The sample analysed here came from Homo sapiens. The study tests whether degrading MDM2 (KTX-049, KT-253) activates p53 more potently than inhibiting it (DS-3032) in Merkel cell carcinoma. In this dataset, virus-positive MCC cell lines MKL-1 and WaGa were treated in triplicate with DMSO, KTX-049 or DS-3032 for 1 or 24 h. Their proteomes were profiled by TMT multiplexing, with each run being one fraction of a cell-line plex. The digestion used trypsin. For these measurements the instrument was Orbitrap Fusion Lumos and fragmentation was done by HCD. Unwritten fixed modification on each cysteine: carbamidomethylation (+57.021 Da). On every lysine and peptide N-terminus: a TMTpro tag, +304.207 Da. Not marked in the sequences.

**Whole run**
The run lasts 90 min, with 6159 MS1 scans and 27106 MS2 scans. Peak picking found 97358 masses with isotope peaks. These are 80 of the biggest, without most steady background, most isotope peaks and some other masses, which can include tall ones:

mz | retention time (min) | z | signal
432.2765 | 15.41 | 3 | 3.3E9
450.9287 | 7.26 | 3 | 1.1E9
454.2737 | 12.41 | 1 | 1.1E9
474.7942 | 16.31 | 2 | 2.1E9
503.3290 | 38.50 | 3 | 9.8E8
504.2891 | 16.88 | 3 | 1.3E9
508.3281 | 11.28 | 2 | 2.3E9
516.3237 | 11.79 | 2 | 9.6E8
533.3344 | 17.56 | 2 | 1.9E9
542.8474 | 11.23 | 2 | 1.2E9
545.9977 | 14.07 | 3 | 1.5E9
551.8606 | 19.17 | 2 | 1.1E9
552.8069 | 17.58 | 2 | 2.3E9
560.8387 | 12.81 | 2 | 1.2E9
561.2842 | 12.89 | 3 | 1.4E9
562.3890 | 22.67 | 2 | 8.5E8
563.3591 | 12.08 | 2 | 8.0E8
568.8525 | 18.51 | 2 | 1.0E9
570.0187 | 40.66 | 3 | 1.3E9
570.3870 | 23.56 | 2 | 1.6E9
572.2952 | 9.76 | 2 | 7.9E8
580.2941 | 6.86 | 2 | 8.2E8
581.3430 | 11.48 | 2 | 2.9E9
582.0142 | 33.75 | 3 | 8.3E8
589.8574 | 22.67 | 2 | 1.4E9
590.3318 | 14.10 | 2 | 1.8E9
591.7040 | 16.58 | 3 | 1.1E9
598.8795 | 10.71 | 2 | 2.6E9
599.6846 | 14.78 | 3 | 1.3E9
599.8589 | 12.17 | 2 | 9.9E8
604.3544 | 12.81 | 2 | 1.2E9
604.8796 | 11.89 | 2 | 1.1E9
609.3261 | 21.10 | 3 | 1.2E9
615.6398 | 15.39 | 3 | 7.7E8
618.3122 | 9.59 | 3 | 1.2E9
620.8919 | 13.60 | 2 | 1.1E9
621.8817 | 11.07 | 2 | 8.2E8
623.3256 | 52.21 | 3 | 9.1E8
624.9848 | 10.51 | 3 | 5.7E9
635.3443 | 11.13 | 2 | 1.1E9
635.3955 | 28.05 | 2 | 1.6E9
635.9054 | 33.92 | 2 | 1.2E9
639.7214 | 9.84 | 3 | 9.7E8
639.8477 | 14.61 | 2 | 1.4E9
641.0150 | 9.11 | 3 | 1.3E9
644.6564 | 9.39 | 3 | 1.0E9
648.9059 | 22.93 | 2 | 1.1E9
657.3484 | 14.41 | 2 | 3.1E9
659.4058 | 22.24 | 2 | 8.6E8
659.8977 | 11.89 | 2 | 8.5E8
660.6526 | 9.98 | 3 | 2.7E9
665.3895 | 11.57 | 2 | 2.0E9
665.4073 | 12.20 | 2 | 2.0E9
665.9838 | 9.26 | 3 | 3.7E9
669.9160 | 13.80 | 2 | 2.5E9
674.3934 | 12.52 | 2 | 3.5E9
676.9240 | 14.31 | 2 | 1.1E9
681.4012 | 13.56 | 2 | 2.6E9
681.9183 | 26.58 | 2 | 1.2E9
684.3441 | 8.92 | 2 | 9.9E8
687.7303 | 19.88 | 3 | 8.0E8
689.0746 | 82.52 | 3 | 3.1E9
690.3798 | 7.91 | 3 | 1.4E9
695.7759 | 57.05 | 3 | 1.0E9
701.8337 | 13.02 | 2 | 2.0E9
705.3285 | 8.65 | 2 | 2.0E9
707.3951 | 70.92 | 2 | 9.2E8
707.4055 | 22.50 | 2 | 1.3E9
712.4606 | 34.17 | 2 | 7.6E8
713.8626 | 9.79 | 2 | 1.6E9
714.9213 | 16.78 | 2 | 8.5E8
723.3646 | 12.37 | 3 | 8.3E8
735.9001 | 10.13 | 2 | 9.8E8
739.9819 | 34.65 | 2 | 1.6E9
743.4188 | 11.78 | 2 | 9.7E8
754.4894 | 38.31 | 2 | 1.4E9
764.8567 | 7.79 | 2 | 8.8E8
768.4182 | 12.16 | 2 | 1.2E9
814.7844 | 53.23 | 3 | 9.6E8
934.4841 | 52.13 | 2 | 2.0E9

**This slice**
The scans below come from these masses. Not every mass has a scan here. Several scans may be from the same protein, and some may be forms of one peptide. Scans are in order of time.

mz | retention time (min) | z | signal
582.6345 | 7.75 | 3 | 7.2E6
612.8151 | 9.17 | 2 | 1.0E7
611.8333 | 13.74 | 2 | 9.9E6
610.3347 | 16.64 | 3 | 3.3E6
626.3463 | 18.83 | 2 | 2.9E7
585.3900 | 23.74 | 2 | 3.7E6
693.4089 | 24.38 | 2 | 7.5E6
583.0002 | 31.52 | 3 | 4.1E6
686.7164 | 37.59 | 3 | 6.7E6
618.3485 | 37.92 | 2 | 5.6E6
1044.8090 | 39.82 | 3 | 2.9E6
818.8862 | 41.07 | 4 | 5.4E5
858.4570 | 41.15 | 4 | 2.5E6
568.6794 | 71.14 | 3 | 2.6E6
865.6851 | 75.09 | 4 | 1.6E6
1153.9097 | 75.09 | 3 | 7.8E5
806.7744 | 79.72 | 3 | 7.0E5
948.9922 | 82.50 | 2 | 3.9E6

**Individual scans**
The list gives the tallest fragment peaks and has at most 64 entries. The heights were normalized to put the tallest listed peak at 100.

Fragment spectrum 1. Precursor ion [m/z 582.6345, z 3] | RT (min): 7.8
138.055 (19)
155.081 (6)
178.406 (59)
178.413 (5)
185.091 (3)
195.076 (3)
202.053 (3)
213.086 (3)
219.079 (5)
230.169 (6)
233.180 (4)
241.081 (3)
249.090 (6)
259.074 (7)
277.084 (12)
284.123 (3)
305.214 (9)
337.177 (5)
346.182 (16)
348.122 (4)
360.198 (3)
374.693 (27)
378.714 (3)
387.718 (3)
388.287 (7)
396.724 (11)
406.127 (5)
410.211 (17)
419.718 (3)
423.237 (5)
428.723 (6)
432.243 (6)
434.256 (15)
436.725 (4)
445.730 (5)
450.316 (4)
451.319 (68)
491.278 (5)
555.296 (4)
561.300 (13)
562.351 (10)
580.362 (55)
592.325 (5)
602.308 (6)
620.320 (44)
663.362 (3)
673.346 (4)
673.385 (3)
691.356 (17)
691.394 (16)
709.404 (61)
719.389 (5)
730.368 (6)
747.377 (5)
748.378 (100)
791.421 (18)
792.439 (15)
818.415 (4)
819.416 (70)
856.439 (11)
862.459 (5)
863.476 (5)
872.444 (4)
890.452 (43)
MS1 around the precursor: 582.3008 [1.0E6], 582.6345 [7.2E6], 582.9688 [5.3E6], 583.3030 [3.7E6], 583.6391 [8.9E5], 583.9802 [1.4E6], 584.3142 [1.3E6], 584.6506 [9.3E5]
Likeliest peptide: EGEAGAAM(ox)EEK - 99%
Source protein: Testis-specific Y-encoded-like protein 4 (TSPYL4, Q9UJ04)
Assigned peaks: internal AM(ox) = 219.079, internal M(ox)E-CO = 249.090, internal M(ox)E-H2O = 259.074, internal M(ox)E = 277.084, whole tag = 305.214, internal AM(ox)E = 348.122, y4-CH4SO 2+ = 396.724, internal M(ox)EE = 406.127, y4-H2O 2+ = 419.718, y4 2+ = 428.723, b1 = 434.256, y1 = 451.319, b2 = 491.278, precursor-CH4SO 3+ = 561.300, y2-H2O = 562.351, y2 = 580.362, a3 = 592.325, b3-H2O = 602.308, b3 = 620.320, a4 = 663.362, b4-H2O = 673.346, b4 = 691.356, y3-H2O = 691.394, y3 = 709.404, b5-H2O = 730.368, b5 = 748.378, a6 = 791.421, y4-CH4SO = 792.439, b6 = 819.416, y4 = 856.439, a7 = 862.459, y5-CH4SO = 863.476, b7-H2O = 872.444, b7 = 890.452

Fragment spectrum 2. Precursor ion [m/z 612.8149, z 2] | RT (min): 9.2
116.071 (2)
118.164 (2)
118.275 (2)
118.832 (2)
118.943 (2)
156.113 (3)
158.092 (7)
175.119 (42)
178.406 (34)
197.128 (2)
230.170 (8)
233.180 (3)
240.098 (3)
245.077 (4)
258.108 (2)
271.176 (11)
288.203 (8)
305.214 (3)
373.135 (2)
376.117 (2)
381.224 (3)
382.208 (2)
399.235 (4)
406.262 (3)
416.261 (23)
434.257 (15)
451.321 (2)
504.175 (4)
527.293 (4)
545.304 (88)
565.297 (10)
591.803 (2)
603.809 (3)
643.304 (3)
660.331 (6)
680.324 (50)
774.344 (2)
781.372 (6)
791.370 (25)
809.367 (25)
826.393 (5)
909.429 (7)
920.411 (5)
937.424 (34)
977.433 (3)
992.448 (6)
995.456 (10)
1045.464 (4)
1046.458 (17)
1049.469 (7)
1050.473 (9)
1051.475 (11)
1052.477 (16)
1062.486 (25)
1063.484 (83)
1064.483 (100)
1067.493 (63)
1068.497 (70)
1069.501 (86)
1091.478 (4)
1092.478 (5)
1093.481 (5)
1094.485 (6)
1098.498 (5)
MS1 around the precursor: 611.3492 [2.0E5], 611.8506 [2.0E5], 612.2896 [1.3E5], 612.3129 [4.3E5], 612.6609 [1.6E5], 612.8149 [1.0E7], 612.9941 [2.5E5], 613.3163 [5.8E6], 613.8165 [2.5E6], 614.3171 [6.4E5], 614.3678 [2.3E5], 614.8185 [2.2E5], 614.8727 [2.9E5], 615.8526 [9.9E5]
Likeliest peptide: EMDEQIR - 99%
Source protein: Isoform 2 of Tropomyosin alpha-3 chain (TPM3, P06753-2) (or a close relative)
Assigned peaks: y1-NH3 = 158.092, y1 = 175.119, y2-NH3 = 271.176, y2 = 288.203, whole tag = 305.214, internal DEQ = 373.135, internal MDE = 376.117, y3-NH3 = 399.235, a1 = 406.262, y3 = 416.261, b1 = 434.257, internal MDEQ = 504.175, y4-H2O = 527.293, y4 = 545.304, b2 = 565.297, precursor-H2O 2+ = 603.809, y5-NH3 = 643.304, y5 = 660.331, b3 = 680.324, y6-NH3 = 774.344, a4 = 781.372, y6 = 791.370, b4 = 809.367, a5 = 909.429, b5 = 937.424

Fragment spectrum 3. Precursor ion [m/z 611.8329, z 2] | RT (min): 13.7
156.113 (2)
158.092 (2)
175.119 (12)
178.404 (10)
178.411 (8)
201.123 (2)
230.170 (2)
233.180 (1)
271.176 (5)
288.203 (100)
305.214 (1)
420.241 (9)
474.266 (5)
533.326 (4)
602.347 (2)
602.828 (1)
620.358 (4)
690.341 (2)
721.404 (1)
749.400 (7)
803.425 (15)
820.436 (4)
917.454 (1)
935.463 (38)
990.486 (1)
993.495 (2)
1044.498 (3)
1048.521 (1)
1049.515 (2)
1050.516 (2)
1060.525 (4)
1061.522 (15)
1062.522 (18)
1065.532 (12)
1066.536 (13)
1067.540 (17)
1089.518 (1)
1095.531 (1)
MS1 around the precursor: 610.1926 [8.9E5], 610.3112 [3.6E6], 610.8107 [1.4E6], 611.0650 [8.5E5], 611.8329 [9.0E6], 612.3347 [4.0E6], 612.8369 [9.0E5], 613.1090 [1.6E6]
Likeliest peptide: DLSEADLR - 99%
Source protein: Rho GTPase-activating protein 5 (ARHGAP5, Q13017)
Assigned peaks: y1-NH3 = 158.092, y1 = 175.119, internal LS = 201.123, y2-NH3 = 271.176, y2 = 288.203, whole tag = 305.214, b1 = 420.241, y4 = 474.266, b2 = 533.326, b3-H2O = 602.347, precursor-H2O 2+ = 602.828, b3 = 620.358, y6 = 690.341, a4 = 721.404, b4 = 749.400, y7 = 803.425, b5 = 820.436, b6-H2O = 917.454, b6 = 935.463

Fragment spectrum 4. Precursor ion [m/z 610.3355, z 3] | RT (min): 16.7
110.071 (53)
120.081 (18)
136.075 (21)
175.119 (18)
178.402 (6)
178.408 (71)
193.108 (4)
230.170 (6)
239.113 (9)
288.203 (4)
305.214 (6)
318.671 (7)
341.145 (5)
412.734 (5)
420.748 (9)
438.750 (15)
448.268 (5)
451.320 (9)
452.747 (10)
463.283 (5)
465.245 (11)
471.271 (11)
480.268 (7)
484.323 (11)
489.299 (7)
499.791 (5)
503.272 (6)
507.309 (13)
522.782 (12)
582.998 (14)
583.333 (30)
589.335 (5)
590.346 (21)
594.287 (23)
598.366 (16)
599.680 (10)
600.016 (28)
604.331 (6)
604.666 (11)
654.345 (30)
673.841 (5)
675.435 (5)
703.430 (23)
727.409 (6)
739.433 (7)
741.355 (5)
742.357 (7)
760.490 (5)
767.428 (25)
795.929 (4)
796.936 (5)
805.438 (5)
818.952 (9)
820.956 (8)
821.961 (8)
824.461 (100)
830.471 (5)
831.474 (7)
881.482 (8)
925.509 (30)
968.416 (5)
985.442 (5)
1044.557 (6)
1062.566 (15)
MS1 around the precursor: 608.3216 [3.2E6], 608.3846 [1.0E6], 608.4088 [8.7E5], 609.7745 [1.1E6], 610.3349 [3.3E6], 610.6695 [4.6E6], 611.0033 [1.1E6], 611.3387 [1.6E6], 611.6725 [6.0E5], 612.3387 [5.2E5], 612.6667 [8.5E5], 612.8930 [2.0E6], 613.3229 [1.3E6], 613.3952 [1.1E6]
Likeliest peptide: TTM(ox)IHTPENPVIR - 99%
Source protein: Lanosterol 14-alpha demethylase (CYP51A1, Q16850)
Assigned peaks: immonium H = 110.071, y1 = 175.119, internal HT = 239.113, y2 = 288.203, whole tag = 305.214, internal PEN = 341.145, y7 2+ = 412.734, b5 2+ = 452.747, y4 = 484.323, b2-H2O = 489.299, b6 2+ = 503.272, b2 = 507.309, y9-H2O 2+ = 522.782, b3-CH4SO = 590.346, y5 = 598.366, precursor-H2O 3+ = 604.331, precursor-H2O 3+ M+1 = 604.666, b3 = 654.345, b4-CH4SO = 703.430, y6 = 727.409, a4 = 739.433, b4 = 767.428, y7 = 824.461, y8 = 925.509, y9-H2O = 1044.557, y9 = 1062.566

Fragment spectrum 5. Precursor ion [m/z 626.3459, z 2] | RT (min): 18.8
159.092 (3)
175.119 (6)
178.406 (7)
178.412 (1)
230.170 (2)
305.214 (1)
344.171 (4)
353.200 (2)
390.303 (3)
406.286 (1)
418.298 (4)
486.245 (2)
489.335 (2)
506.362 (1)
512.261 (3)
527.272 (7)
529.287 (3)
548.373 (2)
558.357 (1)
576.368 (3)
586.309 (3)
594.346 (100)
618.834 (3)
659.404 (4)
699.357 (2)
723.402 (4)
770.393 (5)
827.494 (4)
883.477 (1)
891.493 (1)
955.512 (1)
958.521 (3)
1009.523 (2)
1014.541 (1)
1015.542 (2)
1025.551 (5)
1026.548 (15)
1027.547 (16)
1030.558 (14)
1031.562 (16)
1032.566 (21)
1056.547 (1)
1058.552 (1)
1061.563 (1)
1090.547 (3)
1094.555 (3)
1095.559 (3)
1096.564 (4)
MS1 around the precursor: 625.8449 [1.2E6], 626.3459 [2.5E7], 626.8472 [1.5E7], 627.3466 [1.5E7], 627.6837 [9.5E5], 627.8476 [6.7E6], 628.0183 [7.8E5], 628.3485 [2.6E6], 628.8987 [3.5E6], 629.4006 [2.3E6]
Likeliest peptide: LASM(ox)PAWR - 90%
Source protein: Espin (ESPN, B1AK53)
Assigned peaks: immonium W = 159.092, y1 = 175.119, whole tag = 305.214, y2-NH3 = 344.171, a1 = 390.303, b1 = 418.298, b2 = 489.335, y4-NH3 = 512.261, y4 = 529.287, a3 = 548.373, b3-H2O = 558.357, b3 = 576.368, precursor-CH4SO 2+ = 594.346, b4-CH4SO = 659.404, y6-CH4SO = 699.357, b4 = 723.402, y7-CH4SO = 770.393, b6-CH4SO = 827.494, b6 = 891.493

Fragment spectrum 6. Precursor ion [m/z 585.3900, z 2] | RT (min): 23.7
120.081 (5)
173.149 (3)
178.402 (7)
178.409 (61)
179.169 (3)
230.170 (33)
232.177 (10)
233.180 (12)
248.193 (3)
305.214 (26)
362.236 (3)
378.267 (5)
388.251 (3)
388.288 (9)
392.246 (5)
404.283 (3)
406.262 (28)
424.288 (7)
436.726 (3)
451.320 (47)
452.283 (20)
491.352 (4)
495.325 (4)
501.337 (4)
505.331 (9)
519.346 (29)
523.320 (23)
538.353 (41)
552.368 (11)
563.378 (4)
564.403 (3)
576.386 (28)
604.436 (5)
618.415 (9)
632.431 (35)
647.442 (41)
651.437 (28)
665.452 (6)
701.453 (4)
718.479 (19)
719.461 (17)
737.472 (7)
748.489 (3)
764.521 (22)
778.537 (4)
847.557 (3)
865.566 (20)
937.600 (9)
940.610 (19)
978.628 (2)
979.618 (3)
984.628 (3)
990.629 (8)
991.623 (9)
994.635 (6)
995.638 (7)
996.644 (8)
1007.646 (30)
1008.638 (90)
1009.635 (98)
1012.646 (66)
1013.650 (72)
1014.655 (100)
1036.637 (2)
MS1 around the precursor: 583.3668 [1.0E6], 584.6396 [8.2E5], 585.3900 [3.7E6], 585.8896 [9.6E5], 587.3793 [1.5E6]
Likeliest peptide: TLILLHR - 75%; TLLLLHR - 15%
Source protein: Paladin (PALD1, Q9ULE6) (or a close relative)
Assigned peaks (top candidate): whole tag = 305.214, a1 = 378.267, b1 = 406.262, a2 = 491.352, b2-H2O = 501.337, b2 = 519.346, y4 = 538.353, precursor-H2O 2+ = 576.386, a3 = 604.436, b3 = 632.431, y5 = 651.437, y6 = 764.521, b6 = 995.638, b6 M+1 = 996.644

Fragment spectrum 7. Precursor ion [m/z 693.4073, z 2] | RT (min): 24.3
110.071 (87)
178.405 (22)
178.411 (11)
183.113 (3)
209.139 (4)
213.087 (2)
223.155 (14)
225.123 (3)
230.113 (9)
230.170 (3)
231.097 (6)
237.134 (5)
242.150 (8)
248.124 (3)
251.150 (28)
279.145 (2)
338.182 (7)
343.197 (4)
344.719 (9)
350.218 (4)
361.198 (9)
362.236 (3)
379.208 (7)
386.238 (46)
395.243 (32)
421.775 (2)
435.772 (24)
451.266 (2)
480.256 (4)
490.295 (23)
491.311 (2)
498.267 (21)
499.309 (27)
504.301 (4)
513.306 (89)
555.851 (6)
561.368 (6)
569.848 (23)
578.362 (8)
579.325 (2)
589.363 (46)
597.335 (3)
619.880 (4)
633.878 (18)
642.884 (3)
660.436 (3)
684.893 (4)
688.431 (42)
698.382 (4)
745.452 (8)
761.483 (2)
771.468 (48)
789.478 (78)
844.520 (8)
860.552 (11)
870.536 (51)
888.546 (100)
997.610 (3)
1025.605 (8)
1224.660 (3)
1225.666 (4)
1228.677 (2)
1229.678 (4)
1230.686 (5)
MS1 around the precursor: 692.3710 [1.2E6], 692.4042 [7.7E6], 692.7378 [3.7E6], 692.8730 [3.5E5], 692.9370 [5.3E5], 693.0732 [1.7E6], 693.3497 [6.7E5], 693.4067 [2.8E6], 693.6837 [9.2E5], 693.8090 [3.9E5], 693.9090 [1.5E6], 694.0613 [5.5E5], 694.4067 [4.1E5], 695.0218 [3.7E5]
Likeliest peptide: GQVVTVHLQT - 99%
Source protein: Peptidyl-prolyl cis-trans isomerase FKBP8 (FKBP8, Q14318)
Assigned peaks: immonium H = 110.071, internal VH-CO = 209.139, internal HL-CO = 223.155, y2-H2O = 230.113, y2-NH3 = 231.097, internal VH = 237.134, internal LQ = 242.150, y2 = 248.124, internal HL = 251.150, internal TVH = 338.182, y3-H2O = 343.197, internal VHL = 350.218, b1 = 362.236, internal HLQ = 379.208, internal TVHL = 451.266, y4-H2O = 480.256, b2 = 490.295, y4 = 498.267, b7-H2O 2+ = 504.301, b7 2+ = 513.306, a3 = 561.368, b8 2+ = 569.848, y5-H2O = 579.325, b3 = 589.363, y5 = 597.335, b9 2+ = 633.878, a4 = 660.436, precursor-NH3 2+ = 684.893, b4 = 688.431, y6 = 698.382, a5 = 761.483, b5-H2O = 771.468, b5 = 789.478, a6 = 860.552, b6-H2O = 870.536, b6 = 888.546, a7 = 997.610, b7 = 1025.605

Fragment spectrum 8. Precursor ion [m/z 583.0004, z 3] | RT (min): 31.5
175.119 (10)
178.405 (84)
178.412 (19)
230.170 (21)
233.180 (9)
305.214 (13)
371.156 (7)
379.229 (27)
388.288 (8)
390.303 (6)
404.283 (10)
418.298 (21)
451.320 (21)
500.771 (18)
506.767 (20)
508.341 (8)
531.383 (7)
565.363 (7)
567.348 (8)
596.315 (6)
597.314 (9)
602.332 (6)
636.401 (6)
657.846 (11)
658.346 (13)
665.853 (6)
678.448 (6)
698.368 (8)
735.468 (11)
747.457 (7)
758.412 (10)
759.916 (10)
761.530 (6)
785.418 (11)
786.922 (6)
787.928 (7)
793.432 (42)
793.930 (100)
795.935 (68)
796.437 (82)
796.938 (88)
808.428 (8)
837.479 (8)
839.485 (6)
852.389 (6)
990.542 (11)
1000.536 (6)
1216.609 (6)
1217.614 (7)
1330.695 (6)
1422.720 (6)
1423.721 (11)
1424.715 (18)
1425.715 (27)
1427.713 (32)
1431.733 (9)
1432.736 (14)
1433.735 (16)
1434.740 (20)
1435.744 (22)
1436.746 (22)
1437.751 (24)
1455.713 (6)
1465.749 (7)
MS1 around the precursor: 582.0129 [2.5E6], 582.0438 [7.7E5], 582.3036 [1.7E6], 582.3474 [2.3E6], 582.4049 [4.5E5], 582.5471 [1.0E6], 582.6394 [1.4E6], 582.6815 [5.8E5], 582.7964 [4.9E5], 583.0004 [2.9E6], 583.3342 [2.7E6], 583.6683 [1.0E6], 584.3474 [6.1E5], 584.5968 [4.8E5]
Likeliest peptide: LLSEGADVNAK with a sodium ion in place of a proton (+21.982 Da); the site is not settled - 40%; other - 60%
Source protein: Mitochondrial disaggregase (CLPB, Q9H078), if the peptide is right
Assigned peaks: whole tag = 305.214, a1 = 390.303, b1 = 418.298, y1 = 451.320, y7 2+ = 500.771, b2 = 531.383, y3 = 636.401, y4 = 735.468, b4 = 747.457, y7 = 1000.536, y9 = 1216.609, y9 M+1 = 1217.614

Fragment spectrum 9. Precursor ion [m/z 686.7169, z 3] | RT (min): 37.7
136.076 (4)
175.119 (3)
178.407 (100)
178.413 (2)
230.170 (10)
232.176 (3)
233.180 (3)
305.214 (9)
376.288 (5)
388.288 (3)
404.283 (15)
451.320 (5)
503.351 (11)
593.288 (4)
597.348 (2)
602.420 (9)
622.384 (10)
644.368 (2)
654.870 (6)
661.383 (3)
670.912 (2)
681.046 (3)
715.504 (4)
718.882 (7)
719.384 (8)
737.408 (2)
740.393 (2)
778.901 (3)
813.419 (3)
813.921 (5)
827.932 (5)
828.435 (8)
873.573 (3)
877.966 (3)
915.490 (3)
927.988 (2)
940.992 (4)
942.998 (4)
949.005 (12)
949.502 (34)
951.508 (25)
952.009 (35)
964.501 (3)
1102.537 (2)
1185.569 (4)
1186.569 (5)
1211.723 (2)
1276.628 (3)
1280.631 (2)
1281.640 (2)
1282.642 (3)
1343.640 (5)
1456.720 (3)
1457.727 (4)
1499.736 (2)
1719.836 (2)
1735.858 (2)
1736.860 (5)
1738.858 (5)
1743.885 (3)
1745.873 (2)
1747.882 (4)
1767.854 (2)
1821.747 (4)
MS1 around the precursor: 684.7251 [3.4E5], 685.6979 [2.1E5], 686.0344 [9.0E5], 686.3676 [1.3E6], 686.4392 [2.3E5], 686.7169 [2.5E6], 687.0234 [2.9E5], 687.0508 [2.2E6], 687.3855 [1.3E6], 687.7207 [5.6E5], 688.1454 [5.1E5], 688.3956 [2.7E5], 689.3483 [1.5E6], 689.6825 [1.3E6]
Likeliest peptide: no confident match

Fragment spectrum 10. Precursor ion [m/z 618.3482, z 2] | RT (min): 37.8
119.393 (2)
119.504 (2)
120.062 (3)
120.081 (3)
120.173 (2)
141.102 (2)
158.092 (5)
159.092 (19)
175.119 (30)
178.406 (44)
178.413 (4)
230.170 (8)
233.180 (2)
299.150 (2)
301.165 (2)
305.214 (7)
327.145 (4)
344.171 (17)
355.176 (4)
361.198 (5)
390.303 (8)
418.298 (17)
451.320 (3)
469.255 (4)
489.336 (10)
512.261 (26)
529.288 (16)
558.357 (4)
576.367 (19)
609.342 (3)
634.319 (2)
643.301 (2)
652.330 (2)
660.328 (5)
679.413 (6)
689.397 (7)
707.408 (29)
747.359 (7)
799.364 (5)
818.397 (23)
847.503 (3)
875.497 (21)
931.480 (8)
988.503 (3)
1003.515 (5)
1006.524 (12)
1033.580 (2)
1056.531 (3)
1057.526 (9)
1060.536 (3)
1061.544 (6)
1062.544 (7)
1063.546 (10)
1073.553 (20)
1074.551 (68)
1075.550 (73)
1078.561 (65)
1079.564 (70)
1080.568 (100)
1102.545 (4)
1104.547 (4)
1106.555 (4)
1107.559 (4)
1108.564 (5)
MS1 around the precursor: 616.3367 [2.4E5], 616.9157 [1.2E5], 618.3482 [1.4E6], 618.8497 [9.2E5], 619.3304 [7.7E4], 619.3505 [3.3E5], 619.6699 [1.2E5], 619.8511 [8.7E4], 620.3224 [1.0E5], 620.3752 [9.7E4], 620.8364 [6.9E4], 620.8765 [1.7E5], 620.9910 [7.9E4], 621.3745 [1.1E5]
Relative to scan 5, this peptide measures about 16.00 Da lighter. Recurring here: that scan's b1, b2, b3, y1 and y4. Moved by the same mass: scan 5's b4 to 707.408, b6 to 875.497.
Likeliest peptide: LASMPAWR - 99%
Source protein: Espin (ESPN, B1AK53)
Assigned peaks: y1-NH3 = 158.092, immonium W = 159.092, y1 = 175.119, whole tag = 305.214, y2-NH3 = 344.171, internal PAW = 355.176, y2 = 361.198, a1 = 390.303, b1 = 418.298, b2 = 489.336, y4-NH3 = 512.261, y4 = 529.288, b3-H2O = 558.357, b3 = 576.367, precursor-H2O 2+ = 609.342, y5-NH3 = 643.301, y5 = 660.328, a4 = 679.413, b4-H2O = 689.397, b4 = 707.408, y6 = 747.359, y7 = 818.397, a6 = 847.503, b6 = 875.497

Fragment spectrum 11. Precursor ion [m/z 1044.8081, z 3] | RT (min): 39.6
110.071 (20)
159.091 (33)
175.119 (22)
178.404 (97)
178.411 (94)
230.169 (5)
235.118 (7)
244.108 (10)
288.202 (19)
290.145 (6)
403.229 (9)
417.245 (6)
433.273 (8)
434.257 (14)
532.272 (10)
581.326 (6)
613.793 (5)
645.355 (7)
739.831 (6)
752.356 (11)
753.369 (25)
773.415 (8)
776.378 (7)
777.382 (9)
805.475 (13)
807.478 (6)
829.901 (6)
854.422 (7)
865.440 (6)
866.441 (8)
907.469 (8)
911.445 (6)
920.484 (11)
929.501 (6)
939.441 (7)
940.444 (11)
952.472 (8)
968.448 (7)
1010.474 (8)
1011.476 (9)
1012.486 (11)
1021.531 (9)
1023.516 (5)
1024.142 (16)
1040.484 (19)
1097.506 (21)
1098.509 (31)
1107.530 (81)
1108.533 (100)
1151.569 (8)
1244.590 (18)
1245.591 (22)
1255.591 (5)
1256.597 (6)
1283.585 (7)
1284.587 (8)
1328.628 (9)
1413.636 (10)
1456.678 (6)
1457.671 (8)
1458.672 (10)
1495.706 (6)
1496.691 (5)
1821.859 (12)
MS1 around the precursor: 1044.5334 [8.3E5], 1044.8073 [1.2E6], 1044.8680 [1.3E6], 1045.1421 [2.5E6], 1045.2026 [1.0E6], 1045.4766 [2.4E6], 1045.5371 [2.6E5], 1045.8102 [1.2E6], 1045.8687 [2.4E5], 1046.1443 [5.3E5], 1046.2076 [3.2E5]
Likeliest peptide: EFGDTGEGWETVEM(ox)HPAYTEEELR - 99%
Source protein: Nucleobindin-1 (NUCB1, Q02818)
Assigned peaks: immonium H = 110.071, immonium W = 159.091, y1 = 175.119, y2 = 288.202, y3 = 417.245, b1 = 434.257, b2 = 581.326, y10-H2O 2+ = 613.793, b4 = 753.369, y6 = 776.378, b5 = 854.422, b6 = 911.445, y7 = 939.441, y8 = 1010.474, y8 M+1 = 1011.476, a7 = 1012.486, b7 = 1040.484, b8 = 1097.506, y9 = 1107.530, y9 M+1 = 1108.533, y10 = 1244.590, y10 M+1 = 1245.591, a9 = 1255.591, a9 M+1 = 1256.597, b9 = 1283.585, b9 M+1 = 1284.587, y12-CH4SO = 1456.678, y12-CH4SO M+1 = 1457.671, y12-CH4SO M+2 = 1458.672

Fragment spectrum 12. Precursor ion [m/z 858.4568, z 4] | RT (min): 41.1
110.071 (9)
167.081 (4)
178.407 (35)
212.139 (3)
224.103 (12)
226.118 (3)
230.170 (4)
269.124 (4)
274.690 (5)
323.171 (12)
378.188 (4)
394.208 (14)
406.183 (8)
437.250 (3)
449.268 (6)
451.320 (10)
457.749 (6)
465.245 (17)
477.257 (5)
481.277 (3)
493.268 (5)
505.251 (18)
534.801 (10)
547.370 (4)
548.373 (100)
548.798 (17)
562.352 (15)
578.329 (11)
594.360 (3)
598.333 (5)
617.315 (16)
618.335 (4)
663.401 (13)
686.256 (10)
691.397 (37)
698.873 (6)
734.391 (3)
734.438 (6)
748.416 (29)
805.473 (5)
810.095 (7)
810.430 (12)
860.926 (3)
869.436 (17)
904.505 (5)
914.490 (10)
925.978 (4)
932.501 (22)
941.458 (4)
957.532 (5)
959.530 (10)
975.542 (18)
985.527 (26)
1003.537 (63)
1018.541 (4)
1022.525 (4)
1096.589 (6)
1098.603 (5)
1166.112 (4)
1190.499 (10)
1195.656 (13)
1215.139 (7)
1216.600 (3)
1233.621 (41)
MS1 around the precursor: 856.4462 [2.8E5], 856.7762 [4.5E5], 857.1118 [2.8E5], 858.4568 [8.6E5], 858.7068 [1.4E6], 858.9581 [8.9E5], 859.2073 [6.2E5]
Likeliest peptide: GSLEGPSAPPQAALLPGNHVPNGCAADPK - 99%
Source protein: Espin (ESPN, B1AK53)
Assigned peaks: immonium H = 110.071, internal PQ = 226.118, internal PGN = 269.124, y2 2+ = 274.690, internal PPQ = 323.171, internal APPQ = 394.208, internal PGNH = 406.183, b2 = 449.268, y1 = 451.320, internal PPQAA = 465.245, internal PQAAL = 481.277, internal PGNHV = 505.251, y2 = 548.373, b3 = 562.352, internal PPQAAL = 578.329, internal PQAALL = 594.360, y9 2+ = 617.315, y3 = 663.401, b4 = 691.397, y4 = 734.438, b5 = 748.416, y5 = 805.473, y21 3+ = 810.095, y21 3+ M+1 = 810.430, y14-NH3 2+ = 860.926, y14 2+ = 869.436, a7 = 904.505, b7-H2O = 914.490, y15 2+ = 925.978, b7 = 932.501, a8 = 975.542, b8-H2O = 985.527, b8 = 1003.537, y7 = 1022.525, y20 2+ = 1166.112, y9-NH3 = 1216.600, y9 = 1233.621

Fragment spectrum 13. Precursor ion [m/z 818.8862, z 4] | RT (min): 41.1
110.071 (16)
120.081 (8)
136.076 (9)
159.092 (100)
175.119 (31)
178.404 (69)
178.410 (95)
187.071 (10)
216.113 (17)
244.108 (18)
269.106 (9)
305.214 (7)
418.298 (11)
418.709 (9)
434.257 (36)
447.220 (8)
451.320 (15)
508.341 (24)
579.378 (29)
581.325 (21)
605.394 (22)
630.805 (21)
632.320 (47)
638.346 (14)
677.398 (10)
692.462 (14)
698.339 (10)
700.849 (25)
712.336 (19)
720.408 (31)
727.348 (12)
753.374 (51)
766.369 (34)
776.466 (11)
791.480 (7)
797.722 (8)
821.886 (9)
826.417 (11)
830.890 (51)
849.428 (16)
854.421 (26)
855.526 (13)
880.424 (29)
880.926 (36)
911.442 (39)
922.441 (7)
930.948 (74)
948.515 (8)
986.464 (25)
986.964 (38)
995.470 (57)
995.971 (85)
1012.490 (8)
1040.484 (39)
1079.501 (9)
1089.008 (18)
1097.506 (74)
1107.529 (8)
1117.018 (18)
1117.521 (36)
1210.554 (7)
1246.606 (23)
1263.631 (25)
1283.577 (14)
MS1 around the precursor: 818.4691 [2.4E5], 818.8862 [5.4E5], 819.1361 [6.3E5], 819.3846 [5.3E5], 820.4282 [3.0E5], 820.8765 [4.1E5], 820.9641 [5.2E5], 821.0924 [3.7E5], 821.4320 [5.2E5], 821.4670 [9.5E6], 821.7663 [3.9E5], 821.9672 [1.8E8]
Relative to scan 11, the neutral mass is about 140.11 Da heavier. The peaks in common include scan 11's b2, b4, b5, b6, b7, b8, b9 and y1.
Likeliest peptide: EFGDTGEGWETVEMHPAYTEEELRR - 99%
Source protein: Nucleobindin-1 (NUCB1, Q02818)
Assigned peaks: immonium H = 110.071, immonium F = 120.081, immonium Y = 136.076, immonium W = 159.092, y1 = 175.119, internal GE = 187.071, internal GW-CO = 216.113, internal GW = 244.108, internal MH = 269.106, whole tag = 305.214, b1 = 434.257, b2 = 581.325, y10 2+ = 632.320, b3 = 638.346, y11 2+ = 700.849, b4 = 753.374, y12 2+ = 766.369, y13-H2O 2+ = 821.886, y13 2+ = 830.890, b5 = 854.421, y14 2+ = 880.424, y14 2+ M+1 = 880.926, b6 = 911.442, y15-NH3 2+ = 922.441, y15 2+ = 930.948, y16-H2O 2+ = 986.464, y16-NH3 2+ = 986.964, y16 2+ = 995.470, y16 2+ M+1 = 995.971, a7 = 1012.490, b7 = 1040.484, b8-H2O = 1079.501, b8 = 1097.506, y18 2+ = 1117.018, y18 2+ M+1 = 1117.521, y10-NH3 = 1246.606, y10 = 1263.631, b9 = 1283.577

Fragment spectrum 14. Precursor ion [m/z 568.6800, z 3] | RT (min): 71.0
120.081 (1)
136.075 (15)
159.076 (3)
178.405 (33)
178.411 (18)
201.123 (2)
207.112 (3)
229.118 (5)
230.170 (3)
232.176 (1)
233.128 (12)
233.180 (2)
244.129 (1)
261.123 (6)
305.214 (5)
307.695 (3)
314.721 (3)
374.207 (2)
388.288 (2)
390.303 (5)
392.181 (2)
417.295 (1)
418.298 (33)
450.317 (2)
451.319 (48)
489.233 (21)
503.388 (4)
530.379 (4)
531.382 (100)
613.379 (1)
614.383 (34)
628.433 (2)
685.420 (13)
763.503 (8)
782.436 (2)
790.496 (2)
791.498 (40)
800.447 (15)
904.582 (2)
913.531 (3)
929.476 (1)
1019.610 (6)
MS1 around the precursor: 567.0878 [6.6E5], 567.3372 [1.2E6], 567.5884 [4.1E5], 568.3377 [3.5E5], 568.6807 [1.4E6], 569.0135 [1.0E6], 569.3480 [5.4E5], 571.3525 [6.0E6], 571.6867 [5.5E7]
Likeliest peptide: IIPYLDAYK - 99%
Source protein: Rho GTPase-activating protein 5 (ARHGAP5, Q13017)
Assigned peaks: immonium Y = 136.075, internal LD-CO = 201.123, internal LD = 229.118, internal PY-CO = 233.128, internal PY = 261.123, whole tag = 305.214, y2 2+ = 307.695, internal IPY = 374.207, a1 = 390.303, internal YLD = 392.181, b1 = 418.298, y1 = 451.319, internal PYLD = 489.233, a2 = 503.388, b2 = 531.382, y2 = 614.383, b3 = 628.433, y3 = 685.420, a4 = 763.503, y4-H2O = 782.436, b4 = 791.498, y4 = 800.447, b5 = 904.582, y5 = 913.531, b6 = 1019.610

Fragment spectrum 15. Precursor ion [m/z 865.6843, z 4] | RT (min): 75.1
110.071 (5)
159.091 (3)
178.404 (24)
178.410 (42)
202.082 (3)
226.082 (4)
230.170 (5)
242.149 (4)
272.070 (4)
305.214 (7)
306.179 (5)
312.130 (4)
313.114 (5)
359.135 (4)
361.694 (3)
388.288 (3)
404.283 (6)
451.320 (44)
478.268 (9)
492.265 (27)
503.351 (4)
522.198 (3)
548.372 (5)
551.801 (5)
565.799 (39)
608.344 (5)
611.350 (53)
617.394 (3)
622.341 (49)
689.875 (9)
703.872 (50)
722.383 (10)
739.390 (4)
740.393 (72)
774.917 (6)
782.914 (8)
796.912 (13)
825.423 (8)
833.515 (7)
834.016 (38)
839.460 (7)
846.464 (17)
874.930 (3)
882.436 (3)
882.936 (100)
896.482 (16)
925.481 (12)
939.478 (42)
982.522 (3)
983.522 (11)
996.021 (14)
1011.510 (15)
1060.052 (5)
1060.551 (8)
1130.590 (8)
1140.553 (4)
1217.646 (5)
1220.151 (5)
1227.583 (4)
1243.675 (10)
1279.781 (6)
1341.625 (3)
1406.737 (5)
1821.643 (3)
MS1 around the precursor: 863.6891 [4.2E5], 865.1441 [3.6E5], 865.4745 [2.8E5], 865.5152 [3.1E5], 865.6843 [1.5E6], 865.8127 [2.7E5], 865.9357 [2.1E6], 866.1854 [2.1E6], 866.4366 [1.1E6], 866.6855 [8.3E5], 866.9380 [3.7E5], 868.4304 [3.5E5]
Likeliest peptide: VVNNDHFLYWGDIIQNSEDGVECK - 99%
Source protein: Rho GTPase-activating protein 5 (ARHGAP5, Q13017)
Assigned peaks: immonium H = 110.071, immonium W = 159.091, internal NS = 202.082, internal IQ = 242.149, whole tag = 305.214, y2 2+ = 306.179, internal WGD = 359.135, y3-H2O 2+ = 361.694, b1 = 404.283, y1 = 451.320, b6 2+ = 492.265, b2 = 503.351, internal YWGD = 522.198, b7 2+ = 565.799, y2 = 611.350, b3 = 617.394, b8 2+ = 622.341, b9 2+ = 703.872, y3-H2O = 722.383, y3 = 740.393, b10 2+ = 796.912, b11 2+ = 825.423, y4 = 839.460, b5 = 846.464, b12 2+ = 882.936, y5 = 896.482, b13 2+ = 939.478, b6 = 983.522, b14 2+ = 996.021, y6 = 1011.510, b15 2+ = 1060.052, b15 2+ M+1 = 1060.551, b7 = 1130.590, y7 = 1140.553, y8 = 1227.583, b8 = 1243.675, y9 = 1341.625, b9 = 1406.737

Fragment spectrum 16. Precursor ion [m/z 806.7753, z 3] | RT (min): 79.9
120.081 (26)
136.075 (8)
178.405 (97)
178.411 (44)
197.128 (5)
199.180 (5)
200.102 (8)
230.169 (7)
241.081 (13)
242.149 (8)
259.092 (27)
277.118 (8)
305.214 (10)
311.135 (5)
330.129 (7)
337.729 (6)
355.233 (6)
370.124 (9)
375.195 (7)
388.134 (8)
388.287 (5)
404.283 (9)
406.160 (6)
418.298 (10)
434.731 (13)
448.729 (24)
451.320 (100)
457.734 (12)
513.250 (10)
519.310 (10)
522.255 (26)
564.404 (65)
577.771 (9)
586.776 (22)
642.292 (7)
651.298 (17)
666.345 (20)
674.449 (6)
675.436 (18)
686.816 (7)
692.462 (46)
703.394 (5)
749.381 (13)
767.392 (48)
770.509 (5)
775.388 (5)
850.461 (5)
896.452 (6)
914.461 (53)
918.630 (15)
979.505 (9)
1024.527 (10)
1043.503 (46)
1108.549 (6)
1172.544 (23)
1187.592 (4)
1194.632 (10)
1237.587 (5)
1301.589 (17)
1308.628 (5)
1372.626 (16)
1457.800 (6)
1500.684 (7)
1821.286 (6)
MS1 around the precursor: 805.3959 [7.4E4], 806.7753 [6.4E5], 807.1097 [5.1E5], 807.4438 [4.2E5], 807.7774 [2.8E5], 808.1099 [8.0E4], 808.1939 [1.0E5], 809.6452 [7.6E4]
Likeliest peptide: VDM(ox)TFEEEAQLLQLK - 99%
Source protein: Peptidyl-prolyl cis-trans isomerase FKBP8 (FKBP8, Q14318)
Assigned peaks: immonium F = 120.081, internal AQ = 200.102, internal EE-H2O = 241.081, internal QL = 242.149, internal EE = 259.092, internal FE = 277.118, whole tag = 305.214, internal EEA = 330.129, internal QLL = 355.233, internal EEE-H2O = 370.124, internal EEE = 388.134, b1 = 404.283, internal FEE = 406.160, y1 = 451.320, b2 = 519.310, y2 = 564.404, b3 = 666.345, y3-H2O = 674.449, y3-NH3 = 675.436, y3 = 692.462, b4-CH4SO = 703.394, b4-H2O = 749.381, b4 = 767.392, b5-CH4SO = 850.461, b5-H2O = 896.452, b5 = 914.461, y5 = 918.630, b6-CH4SO = 979.505, b6 = 1043.503, b7-CH4SO = 1108.549, b7 = 1172.544, b8-CH4SO = 1237.587, b8 = 1301.589, b9-CH4SO = 1308.628, b9 = 1372.626, b10 = 1500.684

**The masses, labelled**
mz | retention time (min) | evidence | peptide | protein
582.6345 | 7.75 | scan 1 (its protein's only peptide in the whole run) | EGEAGAAM(ox)EEK | TSPYL4 (rests on one peptide)
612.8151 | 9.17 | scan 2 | EMDEQIR | TPM3 (or a close relative)
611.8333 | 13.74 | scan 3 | DLSEADLR | ARHGAP5
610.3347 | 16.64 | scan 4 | TTM(ox)IHTPENPVIR | CYP51A1
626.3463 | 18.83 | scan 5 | LASM(ox)PAWR | ESPN
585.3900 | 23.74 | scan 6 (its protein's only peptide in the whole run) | TLILLHR (I or L uncertain) | PALD1 (or a close relative) (rests on one peptide)
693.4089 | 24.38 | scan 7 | GQVVTVHLQT | FKBP8
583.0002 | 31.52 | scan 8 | LLSEGADVNAK with a sodium ion in place of a proton (+21.982 Da); the site is not settled (only a guess) | CLPB, if the peptide is right
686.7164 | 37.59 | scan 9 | unknown | -
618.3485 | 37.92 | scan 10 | LASMPAWR | ESPN
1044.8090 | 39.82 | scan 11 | EFGDTGEGWETVEM(ox)HPAYTEEELR | NUCB1
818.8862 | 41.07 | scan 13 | EFGDTGEGWETVEMHPAYTEEELRR | NUCB1
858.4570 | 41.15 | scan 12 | GSLEGPSAPPQAALLPGNHVPNGCAADPK | ESPN
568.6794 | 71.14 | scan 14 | IIPYLDAYK | ARHGAP5
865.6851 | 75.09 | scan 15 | VVNNDHFLYWGDIIQNSEDGVECK | ARHGAP5
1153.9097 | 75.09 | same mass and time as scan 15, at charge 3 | VVNNDHFLYWGDIIQNSEDGVECK | ARHGAP5
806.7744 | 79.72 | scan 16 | VDM(ox)TFEEEAQLLQLK | FKBP8
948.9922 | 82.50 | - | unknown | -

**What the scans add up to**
- Scans 3, 14 and 15: 3 peptides of Rho GTPase-activating protein 5 (ARHGAP5, Q13017). These scans cover residues 66-89, 255-263 and 772-779 of its 1502 residues.
- Scans 5, 10 and 12: 2 peptides of Espin (ESPN, B1AK53). These scans cover residues 562-590 and 783-790 of its 854 residues.
- Scans 7 and 16: 2 peptides of Peptidyl-prolyl cis-trans isomerase FKBP8 (FKBP8, Q14318). These scans cover residues 120-129 and 257-271 of its 412 residues.
- Scans 11 and 13: 2 peptides of Nucleobindin-1 (NUCB1, Q02818). These scans cover residues 325-349 of its 461 residues.